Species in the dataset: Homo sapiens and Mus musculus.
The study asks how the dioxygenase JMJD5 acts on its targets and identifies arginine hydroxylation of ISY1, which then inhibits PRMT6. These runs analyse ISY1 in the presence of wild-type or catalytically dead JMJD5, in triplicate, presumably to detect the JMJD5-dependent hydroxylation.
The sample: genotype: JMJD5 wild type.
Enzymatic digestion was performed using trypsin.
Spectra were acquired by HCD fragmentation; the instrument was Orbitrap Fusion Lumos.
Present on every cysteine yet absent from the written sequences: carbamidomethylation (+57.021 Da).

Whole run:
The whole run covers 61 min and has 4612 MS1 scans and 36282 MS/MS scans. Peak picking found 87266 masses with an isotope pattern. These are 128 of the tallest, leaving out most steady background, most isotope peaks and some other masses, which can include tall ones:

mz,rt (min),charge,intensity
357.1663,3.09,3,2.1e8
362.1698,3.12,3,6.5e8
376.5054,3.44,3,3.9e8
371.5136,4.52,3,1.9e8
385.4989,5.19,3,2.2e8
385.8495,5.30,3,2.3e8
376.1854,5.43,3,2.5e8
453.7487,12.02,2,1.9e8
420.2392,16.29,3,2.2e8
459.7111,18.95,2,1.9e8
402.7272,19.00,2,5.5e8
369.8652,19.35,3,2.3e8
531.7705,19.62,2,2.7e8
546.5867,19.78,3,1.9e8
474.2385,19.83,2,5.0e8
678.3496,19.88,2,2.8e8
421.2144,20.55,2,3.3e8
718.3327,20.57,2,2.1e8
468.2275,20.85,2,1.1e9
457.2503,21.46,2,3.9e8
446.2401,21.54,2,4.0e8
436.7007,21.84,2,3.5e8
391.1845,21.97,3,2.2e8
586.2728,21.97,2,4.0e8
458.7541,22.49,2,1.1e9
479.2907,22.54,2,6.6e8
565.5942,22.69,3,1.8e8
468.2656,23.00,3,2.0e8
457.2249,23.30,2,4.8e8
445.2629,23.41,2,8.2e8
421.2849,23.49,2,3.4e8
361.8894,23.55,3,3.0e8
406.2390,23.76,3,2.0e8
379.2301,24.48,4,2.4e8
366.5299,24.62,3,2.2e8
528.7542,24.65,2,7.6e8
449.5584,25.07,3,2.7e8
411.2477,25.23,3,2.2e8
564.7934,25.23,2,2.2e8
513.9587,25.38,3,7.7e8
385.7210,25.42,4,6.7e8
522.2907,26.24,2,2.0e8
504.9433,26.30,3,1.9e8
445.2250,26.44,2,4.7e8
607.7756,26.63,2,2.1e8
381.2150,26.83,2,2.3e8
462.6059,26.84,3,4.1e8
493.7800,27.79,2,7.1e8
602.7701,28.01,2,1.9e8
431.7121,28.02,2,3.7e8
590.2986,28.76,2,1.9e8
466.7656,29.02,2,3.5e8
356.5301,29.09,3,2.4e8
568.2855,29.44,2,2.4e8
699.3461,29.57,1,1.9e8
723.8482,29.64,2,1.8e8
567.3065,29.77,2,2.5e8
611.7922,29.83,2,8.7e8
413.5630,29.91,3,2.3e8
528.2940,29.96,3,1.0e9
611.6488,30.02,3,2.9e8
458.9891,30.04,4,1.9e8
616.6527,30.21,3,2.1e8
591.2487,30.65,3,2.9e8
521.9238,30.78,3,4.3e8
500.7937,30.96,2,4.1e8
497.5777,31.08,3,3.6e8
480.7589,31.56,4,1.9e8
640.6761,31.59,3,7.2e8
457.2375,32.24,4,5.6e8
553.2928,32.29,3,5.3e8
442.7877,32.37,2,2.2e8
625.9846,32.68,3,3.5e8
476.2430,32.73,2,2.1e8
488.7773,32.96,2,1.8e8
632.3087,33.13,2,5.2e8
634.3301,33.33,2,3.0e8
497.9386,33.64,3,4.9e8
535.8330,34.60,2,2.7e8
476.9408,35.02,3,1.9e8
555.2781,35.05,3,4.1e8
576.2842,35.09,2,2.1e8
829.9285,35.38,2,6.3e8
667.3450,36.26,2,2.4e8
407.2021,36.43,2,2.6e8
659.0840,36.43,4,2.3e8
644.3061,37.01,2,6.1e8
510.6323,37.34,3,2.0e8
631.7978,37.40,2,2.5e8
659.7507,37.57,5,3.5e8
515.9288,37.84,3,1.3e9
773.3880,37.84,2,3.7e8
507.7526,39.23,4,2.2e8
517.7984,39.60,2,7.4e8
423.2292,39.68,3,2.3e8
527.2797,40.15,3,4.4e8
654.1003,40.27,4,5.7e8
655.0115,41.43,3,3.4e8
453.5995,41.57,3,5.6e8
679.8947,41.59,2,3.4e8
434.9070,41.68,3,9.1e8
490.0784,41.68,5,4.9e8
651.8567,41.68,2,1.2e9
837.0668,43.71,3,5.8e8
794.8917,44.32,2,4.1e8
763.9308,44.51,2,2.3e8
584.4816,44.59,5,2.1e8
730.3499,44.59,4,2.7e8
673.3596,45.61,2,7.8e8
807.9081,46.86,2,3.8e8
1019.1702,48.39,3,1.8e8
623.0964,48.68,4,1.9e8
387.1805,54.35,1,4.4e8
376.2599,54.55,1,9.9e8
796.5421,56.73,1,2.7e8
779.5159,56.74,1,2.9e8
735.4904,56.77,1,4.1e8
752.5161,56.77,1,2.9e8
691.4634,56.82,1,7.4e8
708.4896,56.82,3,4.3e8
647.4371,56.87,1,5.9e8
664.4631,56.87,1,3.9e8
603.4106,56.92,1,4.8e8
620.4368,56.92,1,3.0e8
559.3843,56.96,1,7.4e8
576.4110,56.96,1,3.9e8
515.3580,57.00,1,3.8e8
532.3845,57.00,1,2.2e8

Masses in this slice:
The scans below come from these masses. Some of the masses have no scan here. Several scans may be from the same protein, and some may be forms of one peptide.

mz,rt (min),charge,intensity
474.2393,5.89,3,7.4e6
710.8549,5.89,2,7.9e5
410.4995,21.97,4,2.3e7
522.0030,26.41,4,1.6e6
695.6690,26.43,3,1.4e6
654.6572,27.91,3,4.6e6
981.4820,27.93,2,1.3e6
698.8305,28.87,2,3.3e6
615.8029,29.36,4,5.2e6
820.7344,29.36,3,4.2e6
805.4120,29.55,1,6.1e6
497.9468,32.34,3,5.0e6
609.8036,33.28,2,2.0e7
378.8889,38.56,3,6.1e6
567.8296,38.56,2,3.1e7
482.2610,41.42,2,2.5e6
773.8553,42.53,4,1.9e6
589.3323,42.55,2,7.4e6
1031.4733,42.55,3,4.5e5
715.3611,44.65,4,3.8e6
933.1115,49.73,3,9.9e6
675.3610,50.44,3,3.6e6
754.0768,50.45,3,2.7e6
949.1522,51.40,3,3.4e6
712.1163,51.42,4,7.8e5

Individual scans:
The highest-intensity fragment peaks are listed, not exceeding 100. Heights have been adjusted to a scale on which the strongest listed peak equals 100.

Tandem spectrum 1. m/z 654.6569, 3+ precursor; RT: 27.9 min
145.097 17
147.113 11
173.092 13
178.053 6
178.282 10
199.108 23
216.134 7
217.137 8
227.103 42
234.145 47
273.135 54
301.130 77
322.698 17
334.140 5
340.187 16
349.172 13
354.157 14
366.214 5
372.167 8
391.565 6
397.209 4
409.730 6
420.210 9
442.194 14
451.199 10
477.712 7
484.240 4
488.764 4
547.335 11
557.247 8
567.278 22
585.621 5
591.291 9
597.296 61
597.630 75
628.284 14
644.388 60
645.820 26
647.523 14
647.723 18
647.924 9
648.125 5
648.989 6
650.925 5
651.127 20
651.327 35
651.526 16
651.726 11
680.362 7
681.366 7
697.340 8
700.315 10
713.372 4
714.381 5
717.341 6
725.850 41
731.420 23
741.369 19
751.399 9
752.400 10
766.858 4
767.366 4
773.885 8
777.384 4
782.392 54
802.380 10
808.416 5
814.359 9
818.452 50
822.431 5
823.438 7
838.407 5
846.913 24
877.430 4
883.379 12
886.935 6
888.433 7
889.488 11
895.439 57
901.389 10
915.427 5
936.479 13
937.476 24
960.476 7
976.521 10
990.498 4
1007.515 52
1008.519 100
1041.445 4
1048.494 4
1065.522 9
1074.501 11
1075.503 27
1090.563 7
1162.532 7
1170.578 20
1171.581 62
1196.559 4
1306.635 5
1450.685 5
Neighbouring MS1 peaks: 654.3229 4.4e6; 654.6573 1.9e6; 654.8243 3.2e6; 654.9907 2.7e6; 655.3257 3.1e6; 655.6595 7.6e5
Top candidate: ATPELGSSENSASSPPRFK - 0.99
Peaks accounted for:
m/z 145.10: a2
m/z 147.11: y1
m/z 173.09: b2
m/z 322.70: y5²⁺
m/z 340.19: internal PEL
m/z 366.21: y6²⁺
m/z 397.21: internal PELG
m/z 409.73: y7²⁺
m/z 484.24: internal PELGS
m/z 488.76: y9²⁺
m/z 547.34: y4
m/z 597.30: y17³⁺
m/z 597.63: y17³⁺ M+1
m/z 644.39: y5
m/z 697.34: y13²⁺
m/z 717.34: y14-NH3²⁺
m/z 725.85: y14²⁺
m/z 731.42: y6
m/z 773.89: y15-NH3²⁺
m/z 782.39: y15²⁺
m/z 818.45: y7
m/z 838.41: y16-NH3²⁺
m/z 846.91: y16²⁺
m/z 889.49: y8
m/z 895.44: y17²⁺
m/z 976.52: y9
m/z 1090.56: y10
m/z 1306.64: y12
m/z 1450.69: y14

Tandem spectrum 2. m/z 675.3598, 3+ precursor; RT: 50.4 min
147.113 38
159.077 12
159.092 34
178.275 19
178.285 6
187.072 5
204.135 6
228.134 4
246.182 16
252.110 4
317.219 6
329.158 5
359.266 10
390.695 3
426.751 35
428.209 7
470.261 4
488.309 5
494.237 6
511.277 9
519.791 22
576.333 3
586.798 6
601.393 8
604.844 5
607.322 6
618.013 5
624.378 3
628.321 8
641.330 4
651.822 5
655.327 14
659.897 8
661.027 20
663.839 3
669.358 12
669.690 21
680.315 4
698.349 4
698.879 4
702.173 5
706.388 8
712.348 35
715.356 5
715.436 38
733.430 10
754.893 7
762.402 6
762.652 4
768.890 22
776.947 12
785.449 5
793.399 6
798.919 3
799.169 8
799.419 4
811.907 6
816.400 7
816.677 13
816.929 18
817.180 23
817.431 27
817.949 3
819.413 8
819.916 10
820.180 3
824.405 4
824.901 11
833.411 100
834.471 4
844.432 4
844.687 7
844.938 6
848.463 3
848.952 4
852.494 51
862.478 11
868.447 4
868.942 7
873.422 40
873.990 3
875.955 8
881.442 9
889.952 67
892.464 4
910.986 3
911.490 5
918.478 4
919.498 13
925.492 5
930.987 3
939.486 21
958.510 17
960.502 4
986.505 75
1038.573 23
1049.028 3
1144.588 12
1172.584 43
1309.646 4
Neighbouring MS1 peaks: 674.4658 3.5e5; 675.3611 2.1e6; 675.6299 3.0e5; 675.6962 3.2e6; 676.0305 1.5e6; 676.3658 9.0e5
Top candidate: no reliable match

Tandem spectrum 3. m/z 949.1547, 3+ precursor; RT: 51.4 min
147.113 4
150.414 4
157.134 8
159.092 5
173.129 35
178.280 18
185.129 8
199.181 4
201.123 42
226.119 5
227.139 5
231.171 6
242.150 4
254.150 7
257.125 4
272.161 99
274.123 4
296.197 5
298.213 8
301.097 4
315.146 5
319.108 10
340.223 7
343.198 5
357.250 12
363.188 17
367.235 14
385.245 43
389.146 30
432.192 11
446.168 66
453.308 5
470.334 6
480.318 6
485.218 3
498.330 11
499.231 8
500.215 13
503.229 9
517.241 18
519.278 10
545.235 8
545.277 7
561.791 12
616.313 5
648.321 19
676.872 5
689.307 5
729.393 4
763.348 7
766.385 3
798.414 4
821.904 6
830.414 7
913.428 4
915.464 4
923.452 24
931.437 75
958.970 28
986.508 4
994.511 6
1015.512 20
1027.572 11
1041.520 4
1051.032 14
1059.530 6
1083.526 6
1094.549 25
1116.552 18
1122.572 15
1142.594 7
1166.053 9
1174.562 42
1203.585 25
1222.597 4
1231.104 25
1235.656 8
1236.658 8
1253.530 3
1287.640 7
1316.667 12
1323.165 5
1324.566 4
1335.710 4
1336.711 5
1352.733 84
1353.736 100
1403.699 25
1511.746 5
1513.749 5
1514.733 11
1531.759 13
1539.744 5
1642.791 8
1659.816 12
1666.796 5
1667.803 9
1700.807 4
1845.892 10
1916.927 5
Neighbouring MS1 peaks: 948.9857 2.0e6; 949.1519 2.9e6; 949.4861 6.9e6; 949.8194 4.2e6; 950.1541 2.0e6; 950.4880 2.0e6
Top candidate: SLALLCSALAWQQSLSGKPADEGVSEK - 0.99
Peaks accounted for:
m/z 147.11: y1
m/z 157.13: internal LA-CO
m/z 159.09: imm(W)
m/z 173.13: a2
m/z 185.13: internal LA
m/z 201.12: b2
m/z 254.15: b3-H2O
m/z 257.13: internal QQ
m/z 272.16: b3
m/z 274.12: internal LC
m/z 298.21: internal LAL
m/z 301.10: internal CSA-H2O
m/z 315.15: internal WQ
m/z 319.11: internal CSA
m/z 343.20: internal SALA
m/z 357.25: a4
m/z 363.19: y3
m/z 367.24: b4-H2O
m/z 385.25: b4
m/z 432.19: internal LCSA
m/z 470.33: a5
m/z 480.32: b5-H2O
m/z 498.33: b5
m/z 519.28: y5
m/z 648.32: y6
m/z 763.35: y7
m/z 766.39: y15²⁺
m/z 798.41: b8-H2O
m/z 821.90: y16-NH3²⁺
m/z 830.41: y16²⁺
m/z 913.43: y9-H2O
m/z 923.45: y17²⁺
m/z 931.44: y9
m/z 958.97: y18²⁺
m/z 1015.51: y19²⁺
m/z 1041.52: y10-H2O
m/z 1051.03: y20²⁺
m/z 1059.53: y10
m/z 1094.55: y21²⁺
m/z 1116.55: y11
m/z 1166.05: y22-NH3²⁺
m/z 1174.56: y22²⁺
m/z 1203.59: y12
m/z 1222.60: y23-NH3²⁺
m/z 1231.10: y23²⁺
m/z 1287.64: y24²⁺
m/z 1316.67: y13
m/z 1323.17: y25²⁺
m/z 1403.70: y14
m/z 1513.75: y15-H2O
m/z 1514.73: y15-NH3
m/z 1531.76: y15
m/z 1642.79: y16-NH3
m/z 1659.82: y16
m/z 1845.89: y17
m/z 1916.93: y18

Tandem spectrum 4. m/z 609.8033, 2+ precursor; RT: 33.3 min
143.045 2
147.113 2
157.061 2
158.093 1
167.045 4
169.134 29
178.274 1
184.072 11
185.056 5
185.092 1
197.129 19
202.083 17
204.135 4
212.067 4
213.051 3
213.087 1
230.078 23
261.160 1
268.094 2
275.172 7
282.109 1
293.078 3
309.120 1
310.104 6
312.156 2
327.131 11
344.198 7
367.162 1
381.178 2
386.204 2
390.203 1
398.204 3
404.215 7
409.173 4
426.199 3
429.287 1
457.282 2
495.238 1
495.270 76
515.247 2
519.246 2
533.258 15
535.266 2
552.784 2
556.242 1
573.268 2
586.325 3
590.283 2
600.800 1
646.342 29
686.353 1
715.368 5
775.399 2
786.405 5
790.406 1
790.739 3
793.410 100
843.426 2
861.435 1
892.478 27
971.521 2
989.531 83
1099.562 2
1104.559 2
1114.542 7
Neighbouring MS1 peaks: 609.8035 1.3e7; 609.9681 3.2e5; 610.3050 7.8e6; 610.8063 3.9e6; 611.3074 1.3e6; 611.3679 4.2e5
Top candidate: NDPVFLEEAGK - 0.99
Peaks accounted for:
m/z 147.11: y1
m/z 169.13: internal PV-CO
m/z 185.09: internal DP-CO
m/z 197.13: internal PV
m/z 202.08: a2
m/z 204.14: y2
m/z 212.07: b2-H2O
m/z 213.05: b2-NH3
m/z 213.09: internal DP
m/z 230.08: b2
m/z 261.16: internal FL
m/z 275.17: y3
m/z 309.12: b3-H2O
m/z 310.10: b3-NH3
m/z 312.16: internal DPV
m/z 327.13: b3
m/z 344.20: internal PVF
m/z 386.20: y4-H2O
m/z 390.20: internal FLE
m/z 398.20: a4
m/z 404.22: y4
m/z 409.17: b4-NH3
m/z 426.20: b4
m/z 457.28: internal PVFL
m/z 495.27: y9²⁺
m/z 515.25: y5-H2O
m/z 519.25: internal FLEE
m/z 533.26: y5
m/z 552.78: y10²⁺
m/z 556.24: b5-NH3
m/z 573.27: b5
m/z 586.33: internal PVFLE
m/z 600.80: parent-H2O²⁺
m/z 646.34: y6
m/z 686.35: b6
m/z 715.37: internal PVFLEE
m/z 775.40: y7-H2O
m/z 793.41: y7
m/z 892.48: y8
m/z 971.52: y9-H2O
m/z 989.53: y9
m/z 1104.56: y10

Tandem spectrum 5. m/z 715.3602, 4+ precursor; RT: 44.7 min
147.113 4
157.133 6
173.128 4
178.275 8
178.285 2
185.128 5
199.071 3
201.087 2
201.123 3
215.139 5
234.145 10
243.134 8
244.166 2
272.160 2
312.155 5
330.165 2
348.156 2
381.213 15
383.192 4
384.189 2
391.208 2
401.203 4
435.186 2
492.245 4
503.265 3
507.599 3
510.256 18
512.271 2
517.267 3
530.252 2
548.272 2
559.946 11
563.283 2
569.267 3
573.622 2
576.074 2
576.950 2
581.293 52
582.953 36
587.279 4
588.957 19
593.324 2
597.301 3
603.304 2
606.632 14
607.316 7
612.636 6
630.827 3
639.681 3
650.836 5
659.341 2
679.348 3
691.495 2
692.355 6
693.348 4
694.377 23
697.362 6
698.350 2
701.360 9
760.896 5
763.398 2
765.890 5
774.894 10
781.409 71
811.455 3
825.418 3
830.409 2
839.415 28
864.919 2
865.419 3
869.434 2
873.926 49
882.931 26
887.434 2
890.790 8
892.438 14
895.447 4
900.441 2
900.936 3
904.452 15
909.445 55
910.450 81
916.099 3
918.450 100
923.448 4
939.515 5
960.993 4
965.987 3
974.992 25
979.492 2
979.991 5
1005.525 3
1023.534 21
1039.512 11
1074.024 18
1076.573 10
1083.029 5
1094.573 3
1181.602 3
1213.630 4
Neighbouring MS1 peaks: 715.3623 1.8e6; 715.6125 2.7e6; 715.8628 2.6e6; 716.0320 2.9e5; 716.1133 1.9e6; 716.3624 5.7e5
Top candidate: WVRQQIQHHSTFESALESLAEFSK - 0.99
Peaks accounted for:
m/z 147.11: y1
m/z 157.13: internal AL-CO
m/z 173.13: internal SL-CO
m/z 185.13: internal AL
m/z 201.09: internal AE
m/z 201.12: internal SL
m/z 215.14: internal LE-CO
m/z 234.15: y2
m/z 243.13: internal LE
m/z 272.16: internal SAL
m/z 312.16: internal LES-H2O
m/z 330.17: internal LES
m/z 348.16: internal AEF
m/z 381.21: y3
m/z 391.21: y7²⁺
m/z 401.20: internal ESAL
m/z 435.19: internal FESA
m/z 492.25: y4-H2O
m/z 503.27: y9-H2O²⁺
m/z 510.26: y4
m/z 512.27: y9²⁺
m/z 559.95: b13³⁺
m/z 563.28: y5-H2O
m/z 581.29: y5
m/z 588.96: b14³⁺
m/z 607.32: b9²⁺
m/z 612.64: b15³⁺
m/z 650.84: b10²⁺
m/z 692.36: b11-H2O²⁺
m/z 693.35: b17³⁺
m/z 694.38: y6
m/z 701.36: b11²⁺
m/z 763.40: y7-H2O
m/z 765.89: b12-H2O²⁺
m/z 774.89: b12²⁺
m/z 781.41: y7
m/z 811.46: b6
m/z 830.41: b13-H2O²⁺
m/z 839.42: b13²⁺
m/z 873.93: b14-H2O²⁺
m/z 882.93: b14²⁺
m/z 892.44: y8-H2O
m/z 909.45: b15-H2O²⁺
m/z 910.45: y8
m/z 918.45: b15²⁺
m/z 939.52: b7
m/z 965.99: b16-H2O²⁺
m/z 974.99: b16²⁺
m/z 1005.53: y9-H2O
m/z 1023.53: y9
m/z 1039.51: b17²⁺
m/z 1074.02: b18-H2O²⁺
m/z 1076.57: b8
m/z 1083.03: b18²⁺
m/z 1094.57: y10
m/z 1181.60: y11
m/z 1213.63: b9

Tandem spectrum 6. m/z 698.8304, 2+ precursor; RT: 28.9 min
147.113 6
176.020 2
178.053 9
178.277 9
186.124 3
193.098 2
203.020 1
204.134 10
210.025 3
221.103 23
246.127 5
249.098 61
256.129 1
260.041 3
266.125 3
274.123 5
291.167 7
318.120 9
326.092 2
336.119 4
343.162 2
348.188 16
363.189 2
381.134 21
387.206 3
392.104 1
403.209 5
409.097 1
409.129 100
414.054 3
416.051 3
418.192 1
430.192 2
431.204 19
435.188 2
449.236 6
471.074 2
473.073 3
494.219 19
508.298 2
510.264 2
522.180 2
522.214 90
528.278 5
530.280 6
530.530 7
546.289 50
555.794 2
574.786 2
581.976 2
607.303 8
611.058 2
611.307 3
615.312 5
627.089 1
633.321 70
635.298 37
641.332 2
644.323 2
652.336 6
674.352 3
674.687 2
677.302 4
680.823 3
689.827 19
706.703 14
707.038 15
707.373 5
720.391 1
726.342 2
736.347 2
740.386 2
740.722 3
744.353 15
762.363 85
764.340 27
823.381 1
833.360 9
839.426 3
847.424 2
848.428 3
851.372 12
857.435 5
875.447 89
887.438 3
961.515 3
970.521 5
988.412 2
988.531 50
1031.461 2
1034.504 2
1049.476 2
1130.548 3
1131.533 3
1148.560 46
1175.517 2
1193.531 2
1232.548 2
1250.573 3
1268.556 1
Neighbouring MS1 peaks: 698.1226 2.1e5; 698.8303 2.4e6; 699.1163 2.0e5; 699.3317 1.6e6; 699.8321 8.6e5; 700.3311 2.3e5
Top candidate: (pyro)-QHCLLESPTGSGK - 0.99
Peaks accounted for:
m/z 147.11: y1
m/z 186.12: y2-H2O
m/z 204.13: y2
m/z 221.10: a2
m/z 246.13: internal CL-CO
m/z 249.10: b2
m/z 256.13: internal PTG
m/z 274.12: internal CL
m/z 291.17: y3
m/z 343.16: internal SPTG
m/z 348.19: y4
m/z 381.13: a3
m/z 387.21: internal CLL
m/z 392.10: b3-NH3
m/z 409.13: b3
m/z 449.24: y5
m/z 494.22: a4
m/z 522.21: b4
m/z 528.28: y6-H2O
m/z 546.29: y6
m/z 574.79: y11²⁺
m/z 607.30: a5
m/z 615.31: y7-H2O
m/z 633.32: y7
m/z 635.30: b5
m/z 689.83: parent-H2O²⁺
m/z 736.35: a6
m/z 744.35: y8-H2O
m/z 762.36: y8
m/z 764.34: b6
m/z 823.38: a7
m/z 833.36: b7-H2O
m/z 851.37: b7
m/z 857.44: y9-H2O
m/z 875.45: y9
m/z 970.52: y10-H2O
m/z 988.53: y10
m/z 1031.46: b9-H2O
m/z 1049.48: b9
m/z 1130.55: y11-H2O
m/z 1131.53: y11-NH3
m/z 1148.56: y11
m/z 1175.52: b11-H2O
m/z 1193.53: b11
m/z 1232.55: b12-H2O

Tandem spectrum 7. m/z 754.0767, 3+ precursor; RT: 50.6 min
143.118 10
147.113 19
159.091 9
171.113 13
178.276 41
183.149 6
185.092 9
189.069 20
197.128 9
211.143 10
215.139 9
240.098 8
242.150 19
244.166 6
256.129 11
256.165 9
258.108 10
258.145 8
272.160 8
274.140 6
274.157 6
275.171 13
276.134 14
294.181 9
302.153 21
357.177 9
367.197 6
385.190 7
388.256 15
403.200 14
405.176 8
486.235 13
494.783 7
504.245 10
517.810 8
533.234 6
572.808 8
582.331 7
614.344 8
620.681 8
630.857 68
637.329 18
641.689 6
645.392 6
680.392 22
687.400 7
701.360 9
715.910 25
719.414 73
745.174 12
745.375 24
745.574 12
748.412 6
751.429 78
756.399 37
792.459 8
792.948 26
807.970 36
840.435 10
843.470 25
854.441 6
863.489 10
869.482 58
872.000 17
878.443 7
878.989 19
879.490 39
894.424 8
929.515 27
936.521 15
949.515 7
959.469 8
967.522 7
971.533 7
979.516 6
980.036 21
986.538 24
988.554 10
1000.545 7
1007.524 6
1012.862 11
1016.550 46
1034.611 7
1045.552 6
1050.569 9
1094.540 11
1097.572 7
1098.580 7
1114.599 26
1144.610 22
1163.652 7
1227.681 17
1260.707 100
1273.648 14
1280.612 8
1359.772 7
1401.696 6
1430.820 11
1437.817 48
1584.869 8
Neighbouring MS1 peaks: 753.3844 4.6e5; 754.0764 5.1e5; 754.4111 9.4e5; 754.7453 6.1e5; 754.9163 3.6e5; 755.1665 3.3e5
Top candidate: MGITTATFPILQGHFSAVLQK - 0.99
Peaks accounted for:
m/z 147.11: y1
m/z 189.07: b2
m/z 244.17: y4²⁺
m/z 256.13: internal TTA-H2O
m/z 258.15: y2-NH3
m/z 272.16: internal GIT
m/z 274.14: internal TTA
m/z 274.16: a3
m/z 275.17: y2
m/z 302.15: b3
m/z 385.19: b4-H2O
m/z 388.26: y3
m/z 403.20: b4
m/z 486.24: b5-H2O
m/z 504.25: b5
m/z 614.34: y11²⁺
m/z 645.39: y6
m/z 719.41: y13²⁺
m/z 792.46: y7
m/z 792.95: y14²⁺
m/z 843.47: y15²⁺
m/z 878.44: b17-H2O²⁺
m/z 878.99: y16²⁺
m/z 879.49: y16²⁺ M+1
m/z 929.52: y8
m/z 980.04: y18²⁺
m/z 986.54: y9
m/z 1097.57: y10-NH3
m/z 1098.58: y10-NH3 M+1
m/z 1114.60: y10
m/z 1227.68: y11
m/z 1437.82: y13
Apparently also in the isolation window: VAATRQEIFQEQLAAVPEFRGLGPLFK, 4+, precursor 754.67. Ions: b2 171.11, b3 242.15, y2 294.18, b7 756.40, b8 869.48, b9 1016.55, y9 1034.61, b10 1144.61, y10 1163.65, y11 1260.71, b11 1273.65, y12 1359.77, y13 1430.82

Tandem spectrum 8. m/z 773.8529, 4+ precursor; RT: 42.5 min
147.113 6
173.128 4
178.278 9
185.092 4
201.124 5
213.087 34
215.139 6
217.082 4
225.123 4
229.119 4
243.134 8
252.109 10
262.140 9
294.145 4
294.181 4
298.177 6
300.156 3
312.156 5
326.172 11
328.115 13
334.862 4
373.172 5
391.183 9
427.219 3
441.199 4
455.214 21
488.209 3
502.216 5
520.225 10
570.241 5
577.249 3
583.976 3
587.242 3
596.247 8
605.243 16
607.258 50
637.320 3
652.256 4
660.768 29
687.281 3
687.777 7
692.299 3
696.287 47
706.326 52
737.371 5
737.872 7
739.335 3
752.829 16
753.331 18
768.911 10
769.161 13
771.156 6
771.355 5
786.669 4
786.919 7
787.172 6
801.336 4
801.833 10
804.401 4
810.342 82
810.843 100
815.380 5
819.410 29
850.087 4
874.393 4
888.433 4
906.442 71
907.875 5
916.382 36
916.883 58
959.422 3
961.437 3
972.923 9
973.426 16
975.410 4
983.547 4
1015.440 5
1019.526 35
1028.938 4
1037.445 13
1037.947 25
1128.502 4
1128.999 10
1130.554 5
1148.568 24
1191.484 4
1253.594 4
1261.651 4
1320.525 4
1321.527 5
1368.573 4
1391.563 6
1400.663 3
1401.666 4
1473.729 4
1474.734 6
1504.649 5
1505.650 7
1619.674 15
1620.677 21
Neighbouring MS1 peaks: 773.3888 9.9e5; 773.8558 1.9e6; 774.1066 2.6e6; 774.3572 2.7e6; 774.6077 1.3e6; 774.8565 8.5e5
Top candidate: NHSEHPLCSEEALDPDIELSLVSEEDK - 0.99
Peaks accounted for:
m/z 147.11: y1
m/z 173.13: internal LS-CO
m/z 185.09: internal DP-CO
m/z 201.12: internal LS
m/z 213.09: internal DP
m/z 215.14: internal IE-CO
m/z 217.08: internal SE
m/z 225.12: internal IE-H2O
m/z 229.12: internal LD
m/z 243.13: internal IE
m/z 252.11: b2
m/z 262.14: y2
m/z 300.16: internal ALD
m/z 326.17: internal LDP
m/z 328.12: internal DPD
m/z 373.17: y3-H2O
m/z 391.18: y3
m/z 441.20: internal LDPD
m/z 455.21: internal PDIE
m/z 488.21: b8²⁺
m/z 502.22: b13³⁺
m/z 520.23: y4
m/z 577.25: a5
m/z 596.25: b10²⁺
m/z 605.24: b5
m/z 607.26: y5
m/z 652.26: b11-NH3²⁺
m/z 660.77: b11²⁺
m/z 687.28: b12-H2O²⁺
m/z 687.78: b12-NH3²⁺
m/z 696.29: b12²⁺
m/z 706.33: y6
m/z 737.37: y13²⁺
m/z 737.87: y13²⁺ M+1
m/z 752.83: b13²⁺
m/z 753.33: b13²⁺ M+1
m/z 801.34: b14-H2O²⁺
m/z 801.83: b14-NH3²⁺
m/z 810.34: b14²⁺
m/z 810.84: b14²⁺ M+1
m/z 815.38: b7
m/z 819.41: y7
m/z 888.43: y8-H2O
m/z 906.44: y8
m/z 907.88: b16-NH3²⁺
m/z 916.38: b16²⁺
m/z 916.88: b16²⁺ M+1
m/z 972.92: b17²⁺
m/z 973.43: b17²⁺ M+1
m/z 975.41: b8
m/z 1019.53: y9
m/z 1028.94: b18-NH3²⁺
m/z 1037.45: b18²⁺
m/z 1037.95: b18²⁺ M+1
m/z 1128.50: b20-H2O²⁺
m/z 1129.00: b20-NH3²⁺
m/z 1130.55: y10-H2O
m/z 1148.57: y10
m/z 1191.48: b10
m/z 1261.65: y11
m/z 1320.53: b11
m/z 1321.53: b11 M+1
m/z 1391.56: b12
m/z 1473.73: y13
m/z 1474.73: y13 M+1
m/z 1504.65: b13
m/z 1505.65: b13 M+1
m/z 1619.67: b14
m/z 1620.68: b14 M+1

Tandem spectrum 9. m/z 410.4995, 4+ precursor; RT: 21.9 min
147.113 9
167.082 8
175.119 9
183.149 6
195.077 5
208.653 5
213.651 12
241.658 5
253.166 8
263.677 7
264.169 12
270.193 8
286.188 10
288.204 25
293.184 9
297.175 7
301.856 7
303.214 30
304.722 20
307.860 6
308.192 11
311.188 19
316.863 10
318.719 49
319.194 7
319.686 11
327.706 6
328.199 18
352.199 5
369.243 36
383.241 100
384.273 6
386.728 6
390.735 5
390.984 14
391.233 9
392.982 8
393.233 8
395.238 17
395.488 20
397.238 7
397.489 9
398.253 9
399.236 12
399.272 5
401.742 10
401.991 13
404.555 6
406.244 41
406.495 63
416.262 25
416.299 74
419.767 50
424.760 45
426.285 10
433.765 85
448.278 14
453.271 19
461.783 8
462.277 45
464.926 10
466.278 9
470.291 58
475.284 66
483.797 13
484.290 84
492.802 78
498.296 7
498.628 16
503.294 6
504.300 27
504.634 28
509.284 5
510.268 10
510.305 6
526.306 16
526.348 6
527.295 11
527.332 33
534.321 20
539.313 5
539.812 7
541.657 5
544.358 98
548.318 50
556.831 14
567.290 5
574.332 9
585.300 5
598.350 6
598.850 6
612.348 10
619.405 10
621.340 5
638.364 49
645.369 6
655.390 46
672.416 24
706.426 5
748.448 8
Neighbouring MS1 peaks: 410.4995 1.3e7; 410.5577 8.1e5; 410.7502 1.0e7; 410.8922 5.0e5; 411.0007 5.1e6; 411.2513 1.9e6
Top candidate: RIRPLETTQQIRK - 0.99
Peaks accounted for:
m/z 147.11: y1
m/z 175.12: b4³⁺
m/z 208.65: y3²⁺
m/z 213.65: b3²⁺
m/z 253.17: b2-NH3
m/z 264.17: y4-NH3²⁺
m/z 270.19: b2
m/z 286.19: y2-NH3
m/z 303.21: y2
m/z 318.72: b5²⁺
m/z 328.20: y5-NH3²⁺
m/z 383.24: b6²⁺
m/z 398.25: internal QIR
m/z 399.27: y3-NH3
m/z 406.24: parent-NH3⁴⁺
m/z 406.50: parent-NH3⁴⁺ M+1
m/z 416.30: y3
m/z 424.76: b7-H2O²⁺
m/z 433.77: b7²⁺
m/z 475.28: b8-H2O²⁺
m/z 484.29: b8²⁺
m/z 498.30: b12³⁺
m/z 526.35: y4-H2O
m/z 527.33: y4-NH3
m/z 539.31: b9-H2O²⁺
m/z 544.36: y4
m/z 548.32: b9²⁺
m/z 598.35: y10-H2O²⁺
m/z 598.85: y10-H2O²⁺ M+1
m/z 612.35: b10²⁺
m/z 619.41: b5-NH3
m/z 655.39: y5-NH3
m/z 672.42: y5
m/z 748.45: b6-NH3

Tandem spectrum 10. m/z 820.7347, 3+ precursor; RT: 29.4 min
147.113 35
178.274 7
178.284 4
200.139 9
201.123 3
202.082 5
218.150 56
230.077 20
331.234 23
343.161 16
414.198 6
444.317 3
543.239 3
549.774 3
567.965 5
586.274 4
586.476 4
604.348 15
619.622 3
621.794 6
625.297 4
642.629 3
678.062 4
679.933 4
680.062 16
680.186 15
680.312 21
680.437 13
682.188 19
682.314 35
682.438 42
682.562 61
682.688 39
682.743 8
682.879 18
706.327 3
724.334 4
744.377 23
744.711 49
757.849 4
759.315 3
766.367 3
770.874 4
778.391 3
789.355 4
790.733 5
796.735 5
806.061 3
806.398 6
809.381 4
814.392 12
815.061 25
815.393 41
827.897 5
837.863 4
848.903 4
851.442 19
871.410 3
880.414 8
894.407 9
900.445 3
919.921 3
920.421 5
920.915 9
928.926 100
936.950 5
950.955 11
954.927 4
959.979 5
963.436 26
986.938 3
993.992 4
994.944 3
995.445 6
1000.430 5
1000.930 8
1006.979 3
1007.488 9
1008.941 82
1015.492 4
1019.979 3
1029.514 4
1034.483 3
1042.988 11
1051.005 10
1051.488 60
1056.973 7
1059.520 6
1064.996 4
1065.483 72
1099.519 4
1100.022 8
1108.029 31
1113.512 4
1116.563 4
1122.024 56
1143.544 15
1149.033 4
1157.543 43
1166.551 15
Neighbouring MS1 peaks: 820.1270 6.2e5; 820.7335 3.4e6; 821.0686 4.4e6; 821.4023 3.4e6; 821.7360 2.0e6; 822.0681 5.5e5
Top candidate: NDLAETDRGNRLANNSDCILAK - 0.99
Peaks accounted for:
m/z 147.11: y1
m/z 200.14: y2-H2O
m/z 201.12: y2-NH3
m/z 202.08: a2
m/z 218.15: y2
m/z 230.08: b2
m/z 331.23: y3
m/z 343.16: b3
m/z 414.20: b4
m/z 444.32: y4
m/z 543.24: b5
m/z 604.35: y5
m/z 621.79: b11²⁺
m/z 744.38: y20³⁺
m/z 744.71: y20³⁺ M+1
m/z 759.32: b7
m/z 770.87: b14²⁺
m/z 815.06: parent-NH3³⁺
m/z 815.39: parent-NH3³⁺ M+1
m/z 827.90: b15²⁺
m/z 851.44: y15²⁺
m/z 871.41: b16²⁺
m/z 900.45: y16-NH3²⁺
m/z 919.92: b17-H2O²⁺
m/z 920.42: b17-NH3²⁺
m/z 920.92: b17-NH3²⁺ M+1
m/z 928.93: b17²⁺
m/z 1000.43: b18-NH3²⁺
m/z 1000.93: b18-NH3²⁺ M+1
m/z 1008.94: b18²⁺
m/z 1015.49: y18-NH3²⁺
m/z 1034.48: y9
m/z 1051.01: y19-NH3²⁺
m/z 1056.97: b19-NH3²⁺
m/z 1059.52: y19²⁺
m/z 1065.48: b19²⁺
m/z 1113.51: b20-NH3²⁺
m/z 1122.02: b20²⁺
m/z 1149.03: b21-NH3²⁺
m/z 1157.54: b21²⁺

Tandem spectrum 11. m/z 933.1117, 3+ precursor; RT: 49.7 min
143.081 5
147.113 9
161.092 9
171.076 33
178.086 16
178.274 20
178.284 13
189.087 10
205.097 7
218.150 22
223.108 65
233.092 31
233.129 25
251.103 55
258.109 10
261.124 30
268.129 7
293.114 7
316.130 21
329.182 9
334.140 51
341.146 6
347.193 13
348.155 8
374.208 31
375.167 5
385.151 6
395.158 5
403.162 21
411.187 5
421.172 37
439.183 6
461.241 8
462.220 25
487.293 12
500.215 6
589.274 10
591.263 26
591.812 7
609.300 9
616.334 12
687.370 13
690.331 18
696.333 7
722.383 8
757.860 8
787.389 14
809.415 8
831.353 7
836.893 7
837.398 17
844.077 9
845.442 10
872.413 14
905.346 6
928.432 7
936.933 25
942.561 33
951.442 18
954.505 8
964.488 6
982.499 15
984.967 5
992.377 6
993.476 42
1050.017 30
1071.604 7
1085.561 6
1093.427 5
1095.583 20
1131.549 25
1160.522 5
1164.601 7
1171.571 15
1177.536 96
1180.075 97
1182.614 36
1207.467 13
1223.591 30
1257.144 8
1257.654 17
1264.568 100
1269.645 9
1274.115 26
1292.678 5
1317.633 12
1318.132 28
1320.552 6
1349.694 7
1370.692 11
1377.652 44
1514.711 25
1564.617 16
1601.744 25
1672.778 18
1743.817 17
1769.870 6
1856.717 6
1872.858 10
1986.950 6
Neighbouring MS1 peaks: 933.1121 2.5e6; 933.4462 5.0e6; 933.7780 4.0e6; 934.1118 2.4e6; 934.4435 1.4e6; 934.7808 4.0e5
Top candidate: YSTSPYLLEAASHLSPENFVEDEAK - 0.99
Peaks accounted for:
m/z 143.08: internal AA
m/z 147.11: y1
m/z 161.09: internal ST-CO
m/z 171.08: internal ST-H2O
m/z 189.09: internal ST
m/z 218.15: y2
m/z 223.11: a2
m/z 233.09: b2-H2O
m/z 233.13: internal PY-CO
m/z 251.10: b2
m/z 261.12: internal PY
m/z 329.18: y3-H2O
m/z 334.14: b3-H2O
m/z 341.15: internal PEN
m/z 347.19: y3
m/z 348.16: internal SPY
m/z 374.21: internal PYL
m/z 411.19: a4
m/z 421.17: b4-H2O
m/z 439.18: b4
m/z 461.24: internal SPYL
m/z 462.22: y4
m/z 487.29: internal PYLL
m/z 589.27: y10²⁺
m/z 591.26: y5
m/z 616.33: internal PYLLE
m/z 687.37: internal PYLLEA
m/z 690.33: y6
m/z 757.86: y13²⁺
m/z 836.89: y15²⁺
m/z 837.40: y7
m/z 872.41: y16²⁺
m/z 936.93: y17²⁺
m/z 951.44: y8
m/z 984.97: y18-NH3²⁺
m/z 993.48: y18²⁺
m/z 1050.02: y19²⁺
m/z 1131.55: y20²⁺
m/z 1171.57: y21-NH3²⁺
m/z 1177.54: y10
m/z 1180.08: y21²⁺
m/z 1223.59: y22²⁺
m/z 1264.57: y11
m/z 1274.12: y23²⁺
m/z 1317.63: y24²⁺
m/z 1318.13: y24²⁺ M+1
m/z 1377.65: y12
m/z 1514.71: y13
m/z 1601.74: y14
m/z 1672.78: y15
m/z 1743.82: y16
m/z 1872.86: y17

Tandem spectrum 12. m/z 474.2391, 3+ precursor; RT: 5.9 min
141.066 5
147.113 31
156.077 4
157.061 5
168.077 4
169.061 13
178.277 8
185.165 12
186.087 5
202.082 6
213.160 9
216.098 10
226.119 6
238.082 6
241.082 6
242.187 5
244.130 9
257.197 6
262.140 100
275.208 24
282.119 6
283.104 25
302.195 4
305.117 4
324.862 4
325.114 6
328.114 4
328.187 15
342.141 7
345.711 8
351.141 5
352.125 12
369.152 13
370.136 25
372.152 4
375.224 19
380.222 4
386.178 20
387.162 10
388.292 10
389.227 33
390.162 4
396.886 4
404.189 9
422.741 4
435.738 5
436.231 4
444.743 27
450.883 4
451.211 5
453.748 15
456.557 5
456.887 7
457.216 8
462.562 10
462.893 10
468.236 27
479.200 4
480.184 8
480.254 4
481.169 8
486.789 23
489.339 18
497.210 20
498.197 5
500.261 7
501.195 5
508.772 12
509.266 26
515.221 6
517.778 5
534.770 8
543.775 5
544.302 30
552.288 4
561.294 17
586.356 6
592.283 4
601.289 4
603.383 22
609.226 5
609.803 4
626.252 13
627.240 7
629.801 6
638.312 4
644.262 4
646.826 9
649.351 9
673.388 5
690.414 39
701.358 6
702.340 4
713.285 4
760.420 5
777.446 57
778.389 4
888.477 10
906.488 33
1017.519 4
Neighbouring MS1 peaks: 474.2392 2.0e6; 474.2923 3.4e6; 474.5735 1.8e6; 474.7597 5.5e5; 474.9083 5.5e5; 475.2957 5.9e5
Top candidate: QGNSQESSNTIKK - 0.99
Peaks accounted for:
m/z 147.11: y1
m/z 168.08: b2-H2O
m/z 169.06: b2-NH3
m/z 186.09: b2
m/z 202.08: internal NS
m/z 216.10: internal SQ
m/z 242.19: internal IK
m/z 257.20: y2-H2O
m/z 275.21: y2
m/z 282.12: b3-H2O
m/z 283.10: b3-NH3
m/z 302.20: y5²⁺
m/z 345.71: y6²⁺
m/z 369.15: b4-H2O
m/z 370.14: b4-NH3
m/z 380.22: y7-H2O²⁺
m/z 387.16: b4
m/z 388.29: y3
m/z 389.23: y7²⁺
m/z 390.16: internal SSNT
m/z 444.74: y8-H2O²⁺
m/z 453.75: y8²⁺
m/z 468.24: parent-H2O³⁺
m/z 489.34: y4
m/z 497.21: b5-H2O
m/z 498.20: b5-NH3
m/z 508.77: y9-H2O²⁺
m/z 509.27: y9-NH3²⁺
m/z 515.22: b5
m/z 517.78: y9²⁺
m/z 552.29: y10-H2O²⁺
m/z 561.29: y10²⁺
m/z 586.36: y5-NH3
m/z 603.38: y5
m/z 609.80: y11-NH3²⁺
m/z 626.25: b6-H2O
m/z 627.24: b6-NH3
m/z 638.31: y12-NH3²⁺
m/z 644.26: b6
m/z 646.83: y12²⁺
m/z 673.39: y6-NH3
m/z 690.41: y6
m/z 713.29: b7-H2O
m/z 760.42: y7-NH3
m/z 777.45: y7
m/z 888.48: y8-H2O
m/z 906.49: y8
m/z 1017.52: y9-NH3

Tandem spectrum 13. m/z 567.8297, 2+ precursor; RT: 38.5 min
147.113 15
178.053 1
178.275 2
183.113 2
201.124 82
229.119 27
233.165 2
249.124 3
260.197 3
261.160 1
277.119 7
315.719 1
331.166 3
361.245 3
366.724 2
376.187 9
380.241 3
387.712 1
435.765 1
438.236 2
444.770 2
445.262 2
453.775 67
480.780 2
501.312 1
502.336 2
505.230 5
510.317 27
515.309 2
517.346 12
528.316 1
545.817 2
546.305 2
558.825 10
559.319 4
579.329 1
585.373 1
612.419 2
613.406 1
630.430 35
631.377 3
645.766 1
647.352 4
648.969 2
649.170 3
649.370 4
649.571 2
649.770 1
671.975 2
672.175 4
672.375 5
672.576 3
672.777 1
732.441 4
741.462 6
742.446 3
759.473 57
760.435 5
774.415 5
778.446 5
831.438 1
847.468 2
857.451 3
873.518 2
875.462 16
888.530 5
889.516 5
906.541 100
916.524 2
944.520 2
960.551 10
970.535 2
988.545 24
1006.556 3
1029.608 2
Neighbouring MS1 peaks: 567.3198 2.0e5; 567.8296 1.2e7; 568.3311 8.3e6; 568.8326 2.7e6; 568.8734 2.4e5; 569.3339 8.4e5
Top candidate: DLFEIRTIK - 0.99
Peaks accounted for:
m/z 147.11: y1
m/z 201.12: a2
m/z 229.12: b2
m/z 233.17: internal LF-CO
m/z 249.12: internal FE-CO
m/z 260.20: y2
m/z 261.16: internal LF
m/z 277.12: internal FE
m/z 315.72: y5²⁺
m/z 361.25: y3
m/z 376.19: b3
m/z 380.24: y6²⁺
m/z 387.71: b6²⁺
m/z 438.24: b7²⁺
m/z 444.77: y7-H2O²⁺
m/z 445.26: y7-NH3²⁺
m/z 453.78: y7²⁺
m/z 501.31: y8-H2O²⁺
m/z 505.23: b4
m/z 510.32: y8²⁺
m/z 517.35: y4
m/z 546.31: internal FEIR
m/z 558.83: parent-H2O²⁺
m/z 559.32: parent-NH3²⁺
m/z 612.42: y5-H2O
m/z 613.41: y5-NH3
m/z 630.43: y5
m/z 741.46: y6-H2O
m/z 742.45: y6-NH3
m/z 759.47: y6
m/z 774.42: b6
m/z 847.47: a7
m/z 857.45: b7-H2O
m/z 875.46: b7
m/z 888.53: y7-H2O
m/z 889.52: y7-NH3
m/z 906.54: y7
m/z 960.55: a8
m/z 970.54: b8-H2O
m/z 988.55: b8

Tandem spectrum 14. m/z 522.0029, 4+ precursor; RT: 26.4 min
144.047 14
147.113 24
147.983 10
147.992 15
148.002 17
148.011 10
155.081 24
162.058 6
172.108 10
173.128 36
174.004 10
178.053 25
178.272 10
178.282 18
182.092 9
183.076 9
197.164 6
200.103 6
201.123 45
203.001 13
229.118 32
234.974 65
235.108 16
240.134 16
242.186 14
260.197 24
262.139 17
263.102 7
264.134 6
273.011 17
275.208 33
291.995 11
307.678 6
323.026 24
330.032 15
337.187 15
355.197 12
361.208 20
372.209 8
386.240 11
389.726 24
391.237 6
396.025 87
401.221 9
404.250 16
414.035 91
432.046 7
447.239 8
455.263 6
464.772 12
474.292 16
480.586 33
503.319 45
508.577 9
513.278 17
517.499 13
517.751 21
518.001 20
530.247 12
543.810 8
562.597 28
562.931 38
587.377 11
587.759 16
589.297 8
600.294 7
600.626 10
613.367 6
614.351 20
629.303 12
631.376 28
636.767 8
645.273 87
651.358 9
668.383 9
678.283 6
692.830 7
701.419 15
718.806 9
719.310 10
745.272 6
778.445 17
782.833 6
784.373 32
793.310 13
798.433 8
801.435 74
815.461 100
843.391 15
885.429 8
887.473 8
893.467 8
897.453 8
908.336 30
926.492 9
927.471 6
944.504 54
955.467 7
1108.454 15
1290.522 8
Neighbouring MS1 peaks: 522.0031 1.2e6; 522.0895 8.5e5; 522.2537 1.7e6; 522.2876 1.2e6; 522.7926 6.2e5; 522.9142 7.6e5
Top candidate: QASIYRDENDDFQVEKK - 0.99
Peaks accounted for:
m/z 147.11: y1
m/z 172.11: a2
m/z 182.09: b2-H2O
m/z 183.08: b2-NH3
m/z 200.10: b2
m/z 275.21: y2
m/z 307.68: y5-NH3²⁺
m/z 386.24: y3-H2O
m/z 389.73: y6²⁺
m/z 404.25: y3
m/z 447.24: y7²⁺
m/z 503.32: y4
m/z 517.50: parent-H2O⁴⁺
m/z 517.75: parent-NH3⁴⁺
m/z 518.00: parent-NH3⁴⁺ M+1
m/z 530.25: b9-H2O²⁺
m/z 562.60: y13³⁺
m/z 562.93: y13³⁺ M+1
m/z 587.76: b10-H2O²⁺
m/z 600.29: y14³⁺
m/z 600.63: y14³⁺ M+1
m/z 613.37: y5-H2O
m/z 614.35: y5-NH3
m/z 629.30: y15³⁺
m/z 631.38: y5
m/z 645.27: b11-H2O²⁺
m/z 718.81: b12-H2O²⁺
m/z 719.31: b12-H2O²⁺ M+1
m/z 778.45: y6
m/z 782.83: b13-H2O²⁺
m/z 843.39: y13²⁺
m/z 893.47: y7
m/z 1290.52: b11-NH3
Apparently also in the isolation window: VENNLIVDK, 2+, precursor 522.29. Ions: b2 229.12, y2 262.14, y3 361.21, y4 474.29, y5 587.38, y6 701.42, y7 815.46, y8 944.50

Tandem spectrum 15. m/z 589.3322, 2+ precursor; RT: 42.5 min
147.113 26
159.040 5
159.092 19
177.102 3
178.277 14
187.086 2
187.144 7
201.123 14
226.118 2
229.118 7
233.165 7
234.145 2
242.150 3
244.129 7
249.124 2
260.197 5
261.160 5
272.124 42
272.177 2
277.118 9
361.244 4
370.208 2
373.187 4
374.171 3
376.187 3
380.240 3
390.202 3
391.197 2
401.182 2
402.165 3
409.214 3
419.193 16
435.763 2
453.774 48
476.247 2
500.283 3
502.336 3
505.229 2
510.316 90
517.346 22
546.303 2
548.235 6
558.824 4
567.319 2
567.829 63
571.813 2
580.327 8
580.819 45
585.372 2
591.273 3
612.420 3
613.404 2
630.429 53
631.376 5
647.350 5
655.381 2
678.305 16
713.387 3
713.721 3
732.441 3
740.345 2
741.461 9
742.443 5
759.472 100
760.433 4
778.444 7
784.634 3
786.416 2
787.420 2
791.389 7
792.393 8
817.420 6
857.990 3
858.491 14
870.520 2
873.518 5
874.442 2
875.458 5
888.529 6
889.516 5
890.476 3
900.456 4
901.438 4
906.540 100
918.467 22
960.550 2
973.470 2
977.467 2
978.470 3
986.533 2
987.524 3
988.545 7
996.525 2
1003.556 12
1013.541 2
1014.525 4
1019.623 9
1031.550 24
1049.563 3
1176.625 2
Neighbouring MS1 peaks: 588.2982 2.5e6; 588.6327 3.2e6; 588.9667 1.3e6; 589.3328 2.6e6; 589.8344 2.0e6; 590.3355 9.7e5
Against scan 13, this peptide measures about 43.00 Da heavier. Shared peaks include scan 13's y3, y4, y5, y6, y6²⁺, y7, y7²⁺ and y8²⁺. Shifted by that mass, divided by the ion's charge: that scan's b2 to 272.12, b3 to 419.19, b4 to 548.24, b6 to 817.42, b6²⁺ to 409.21.
Top candidate: (carb)-DLFEIRTIK - 0.85
Peaks accounted for:
m/z 147.11: y1
m/z 159.04: b1
m/z 233.17: internal LF-CO
m/z 244.13: a2
m/z 249.12: internal FE-CO
m/z 260.20: y2
m/z 261.16: internal LF
m/z 272.12: b2
m/z 277.12: internal FE
m/z 361.24: y3
m/z 380.24: y6²⁺
m/z 390.20: internal LFE
m/z 391.20: a3
m/z 401.18: b3-H2O
m/z 409.21: b6²⁺
m/z 419.19: b3
m/z 453.77: y7²⁺
m/z 500.28: internal EIRT
m/z 510.32: y8²⁺
m/z 517.35: y4
m/z 546.30: internal FEIR
m/z 548.24: b4
m/z 580.33: parent-H2O²⁺
m/z 580.82: parent-NH3²⁺
m/z 612.42: y5-H2O
m/z 613.40: y5-NH3
m/z 630.43: y5
m/z 741.46: y6-H2O
m/z 742.44: y6-NH3
m/z 759.47: y6
m/z 817.42: b6
m/z 888.53: y7-H2O
m/z 889.52: y7-NH3
m/z 890.48: a7
m/z 900.46: b7-H2O
m/z 901.44: b7-NH3
m/z 906.54: y7
m/z 918.47: b7
m/z 1003.56: a8
m/z 1013.54: b8-H2O
m/z 1014.53: b8-NH3
m/z 1019.62: y8
m/z 1031.55: b8

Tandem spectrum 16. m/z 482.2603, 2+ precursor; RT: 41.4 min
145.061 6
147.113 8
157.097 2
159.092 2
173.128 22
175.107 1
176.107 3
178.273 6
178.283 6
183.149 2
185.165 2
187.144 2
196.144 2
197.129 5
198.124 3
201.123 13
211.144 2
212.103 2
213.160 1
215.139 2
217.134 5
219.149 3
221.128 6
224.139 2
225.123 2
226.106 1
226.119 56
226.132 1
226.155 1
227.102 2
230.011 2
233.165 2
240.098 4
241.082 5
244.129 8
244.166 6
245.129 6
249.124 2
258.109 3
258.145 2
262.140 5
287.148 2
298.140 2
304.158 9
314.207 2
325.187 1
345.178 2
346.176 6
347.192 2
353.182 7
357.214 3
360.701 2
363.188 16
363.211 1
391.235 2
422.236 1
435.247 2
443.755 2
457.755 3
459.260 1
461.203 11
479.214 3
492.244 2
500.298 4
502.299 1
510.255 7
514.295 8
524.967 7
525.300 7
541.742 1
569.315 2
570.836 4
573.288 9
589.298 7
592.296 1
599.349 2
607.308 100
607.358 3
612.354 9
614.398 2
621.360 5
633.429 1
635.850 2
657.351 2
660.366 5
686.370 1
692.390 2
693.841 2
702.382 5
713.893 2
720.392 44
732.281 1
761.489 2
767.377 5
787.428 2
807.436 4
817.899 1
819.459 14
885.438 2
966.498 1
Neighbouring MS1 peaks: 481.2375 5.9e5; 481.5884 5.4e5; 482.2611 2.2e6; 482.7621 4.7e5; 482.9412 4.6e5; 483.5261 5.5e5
Top candidate: (carb)-TVLPFTDK - 0.90
Peaks accounted for:
m/z 145.06: b1
m/z 147.11: y1
m/z 183.15: internal LP-CO
m/z 185.17: internal VL-CO
m/z 211.14: internal LP
m/z 213.16: internal VL
m/z 217.13: internal PF-CO
m/z 221.13: internal FT-CO
m/z 226.12: b2-H2O
m/z 244.13: b2
m/z 245.13: internal PF
m/z 249.12: internal FT
m/z 262.14: y2
m/z 304.16: y5²⁺
m/z 345.18: y3-H2O
m/z 346.18: internal PFT
m/z 357.21: b3
m/z 360.70: y6²⁺
m/z 363.19: y3
m/z 459.26: internal LPFT
m/z 461.20: internal PFTD
m/z 492.24: y4-H2O
m/z 510.26: y4
m/z 589.30: y5-H2O
m/z 607.31: y5
m/z 702.38: b6
m/z 720.39: y6
m/z 819.46: y7

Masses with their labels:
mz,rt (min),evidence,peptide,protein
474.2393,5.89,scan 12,QGNSQESSNTIKK,BRIP1
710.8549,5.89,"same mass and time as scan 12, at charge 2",QGNSQESSNTIKK,BRIP1
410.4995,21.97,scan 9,RIRPLETTQQIRK,BRIP1
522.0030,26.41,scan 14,QASIYRDENDDFQVEKK,BRIP1
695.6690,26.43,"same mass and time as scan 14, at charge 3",QASIYRDENDDFQVEKK,BRIP1
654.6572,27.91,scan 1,ATPELGSSENSASSPPRFK,BRIP1
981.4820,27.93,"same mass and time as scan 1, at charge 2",ATPELGSSENSASSPPRFK,BRIP1
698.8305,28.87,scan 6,(pyro)-QHCLLESPTGSGK,BRIP1
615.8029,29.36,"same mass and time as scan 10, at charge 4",NDLAETDRGNRLANNSDCILAK,BRIP1
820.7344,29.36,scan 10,NDLAETDRGNRLANNSDCILAK,BRIP1
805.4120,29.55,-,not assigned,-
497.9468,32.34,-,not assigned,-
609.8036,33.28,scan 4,NDPVFLEEAGK,BRIP1
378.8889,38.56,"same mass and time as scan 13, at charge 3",DLFEIRTIK,BRIP1
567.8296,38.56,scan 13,DLFEIRTIK,BRIP1
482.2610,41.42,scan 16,(carb)-TVLPFTDK,BRIP1
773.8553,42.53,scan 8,NHSEHPLCSEEALDPDIELSLVSEEDK,BRIP1
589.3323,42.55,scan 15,(carb)-DLFEIRTIK,BRIP1
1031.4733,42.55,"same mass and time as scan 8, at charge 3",NHSEHPLCSEEALDPDIELSLVSEEDK,BRIP1
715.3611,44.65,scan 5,WVRQQIQHHSTFESALESLAEFSK,BRIP1
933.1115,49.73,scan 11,YSTSPYLLEAASHLSPENFVEDEAK,BRIP1
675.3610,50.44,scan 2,not assigned,-
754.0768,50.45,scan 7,MGITTATFPILQGHFSAVLQK,BRIP1
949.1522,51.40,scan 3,SLALLCSALAWQQSLSGKPADEGVSEK,BRIP1
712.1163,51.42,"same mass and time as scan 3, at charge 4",SLALLCSALAWQQSLSGKPADEGVSEK,BRIP1

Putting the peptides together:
- Scans 1, 3, 4, 5, 6, 7, 8, 9, 10, 11, 12, 13, 14, 15 and 16: 14 peptides of Fanconi anemia group J protein (BRIP1, Q9BX63). These scans cover residues 40-79, 143-172, 223-235, 480-500, 863-886, 916-940, 969-979, 1019-1037, 1045-1052, 1087-1113 and 1147-1177 of its 1249 residues.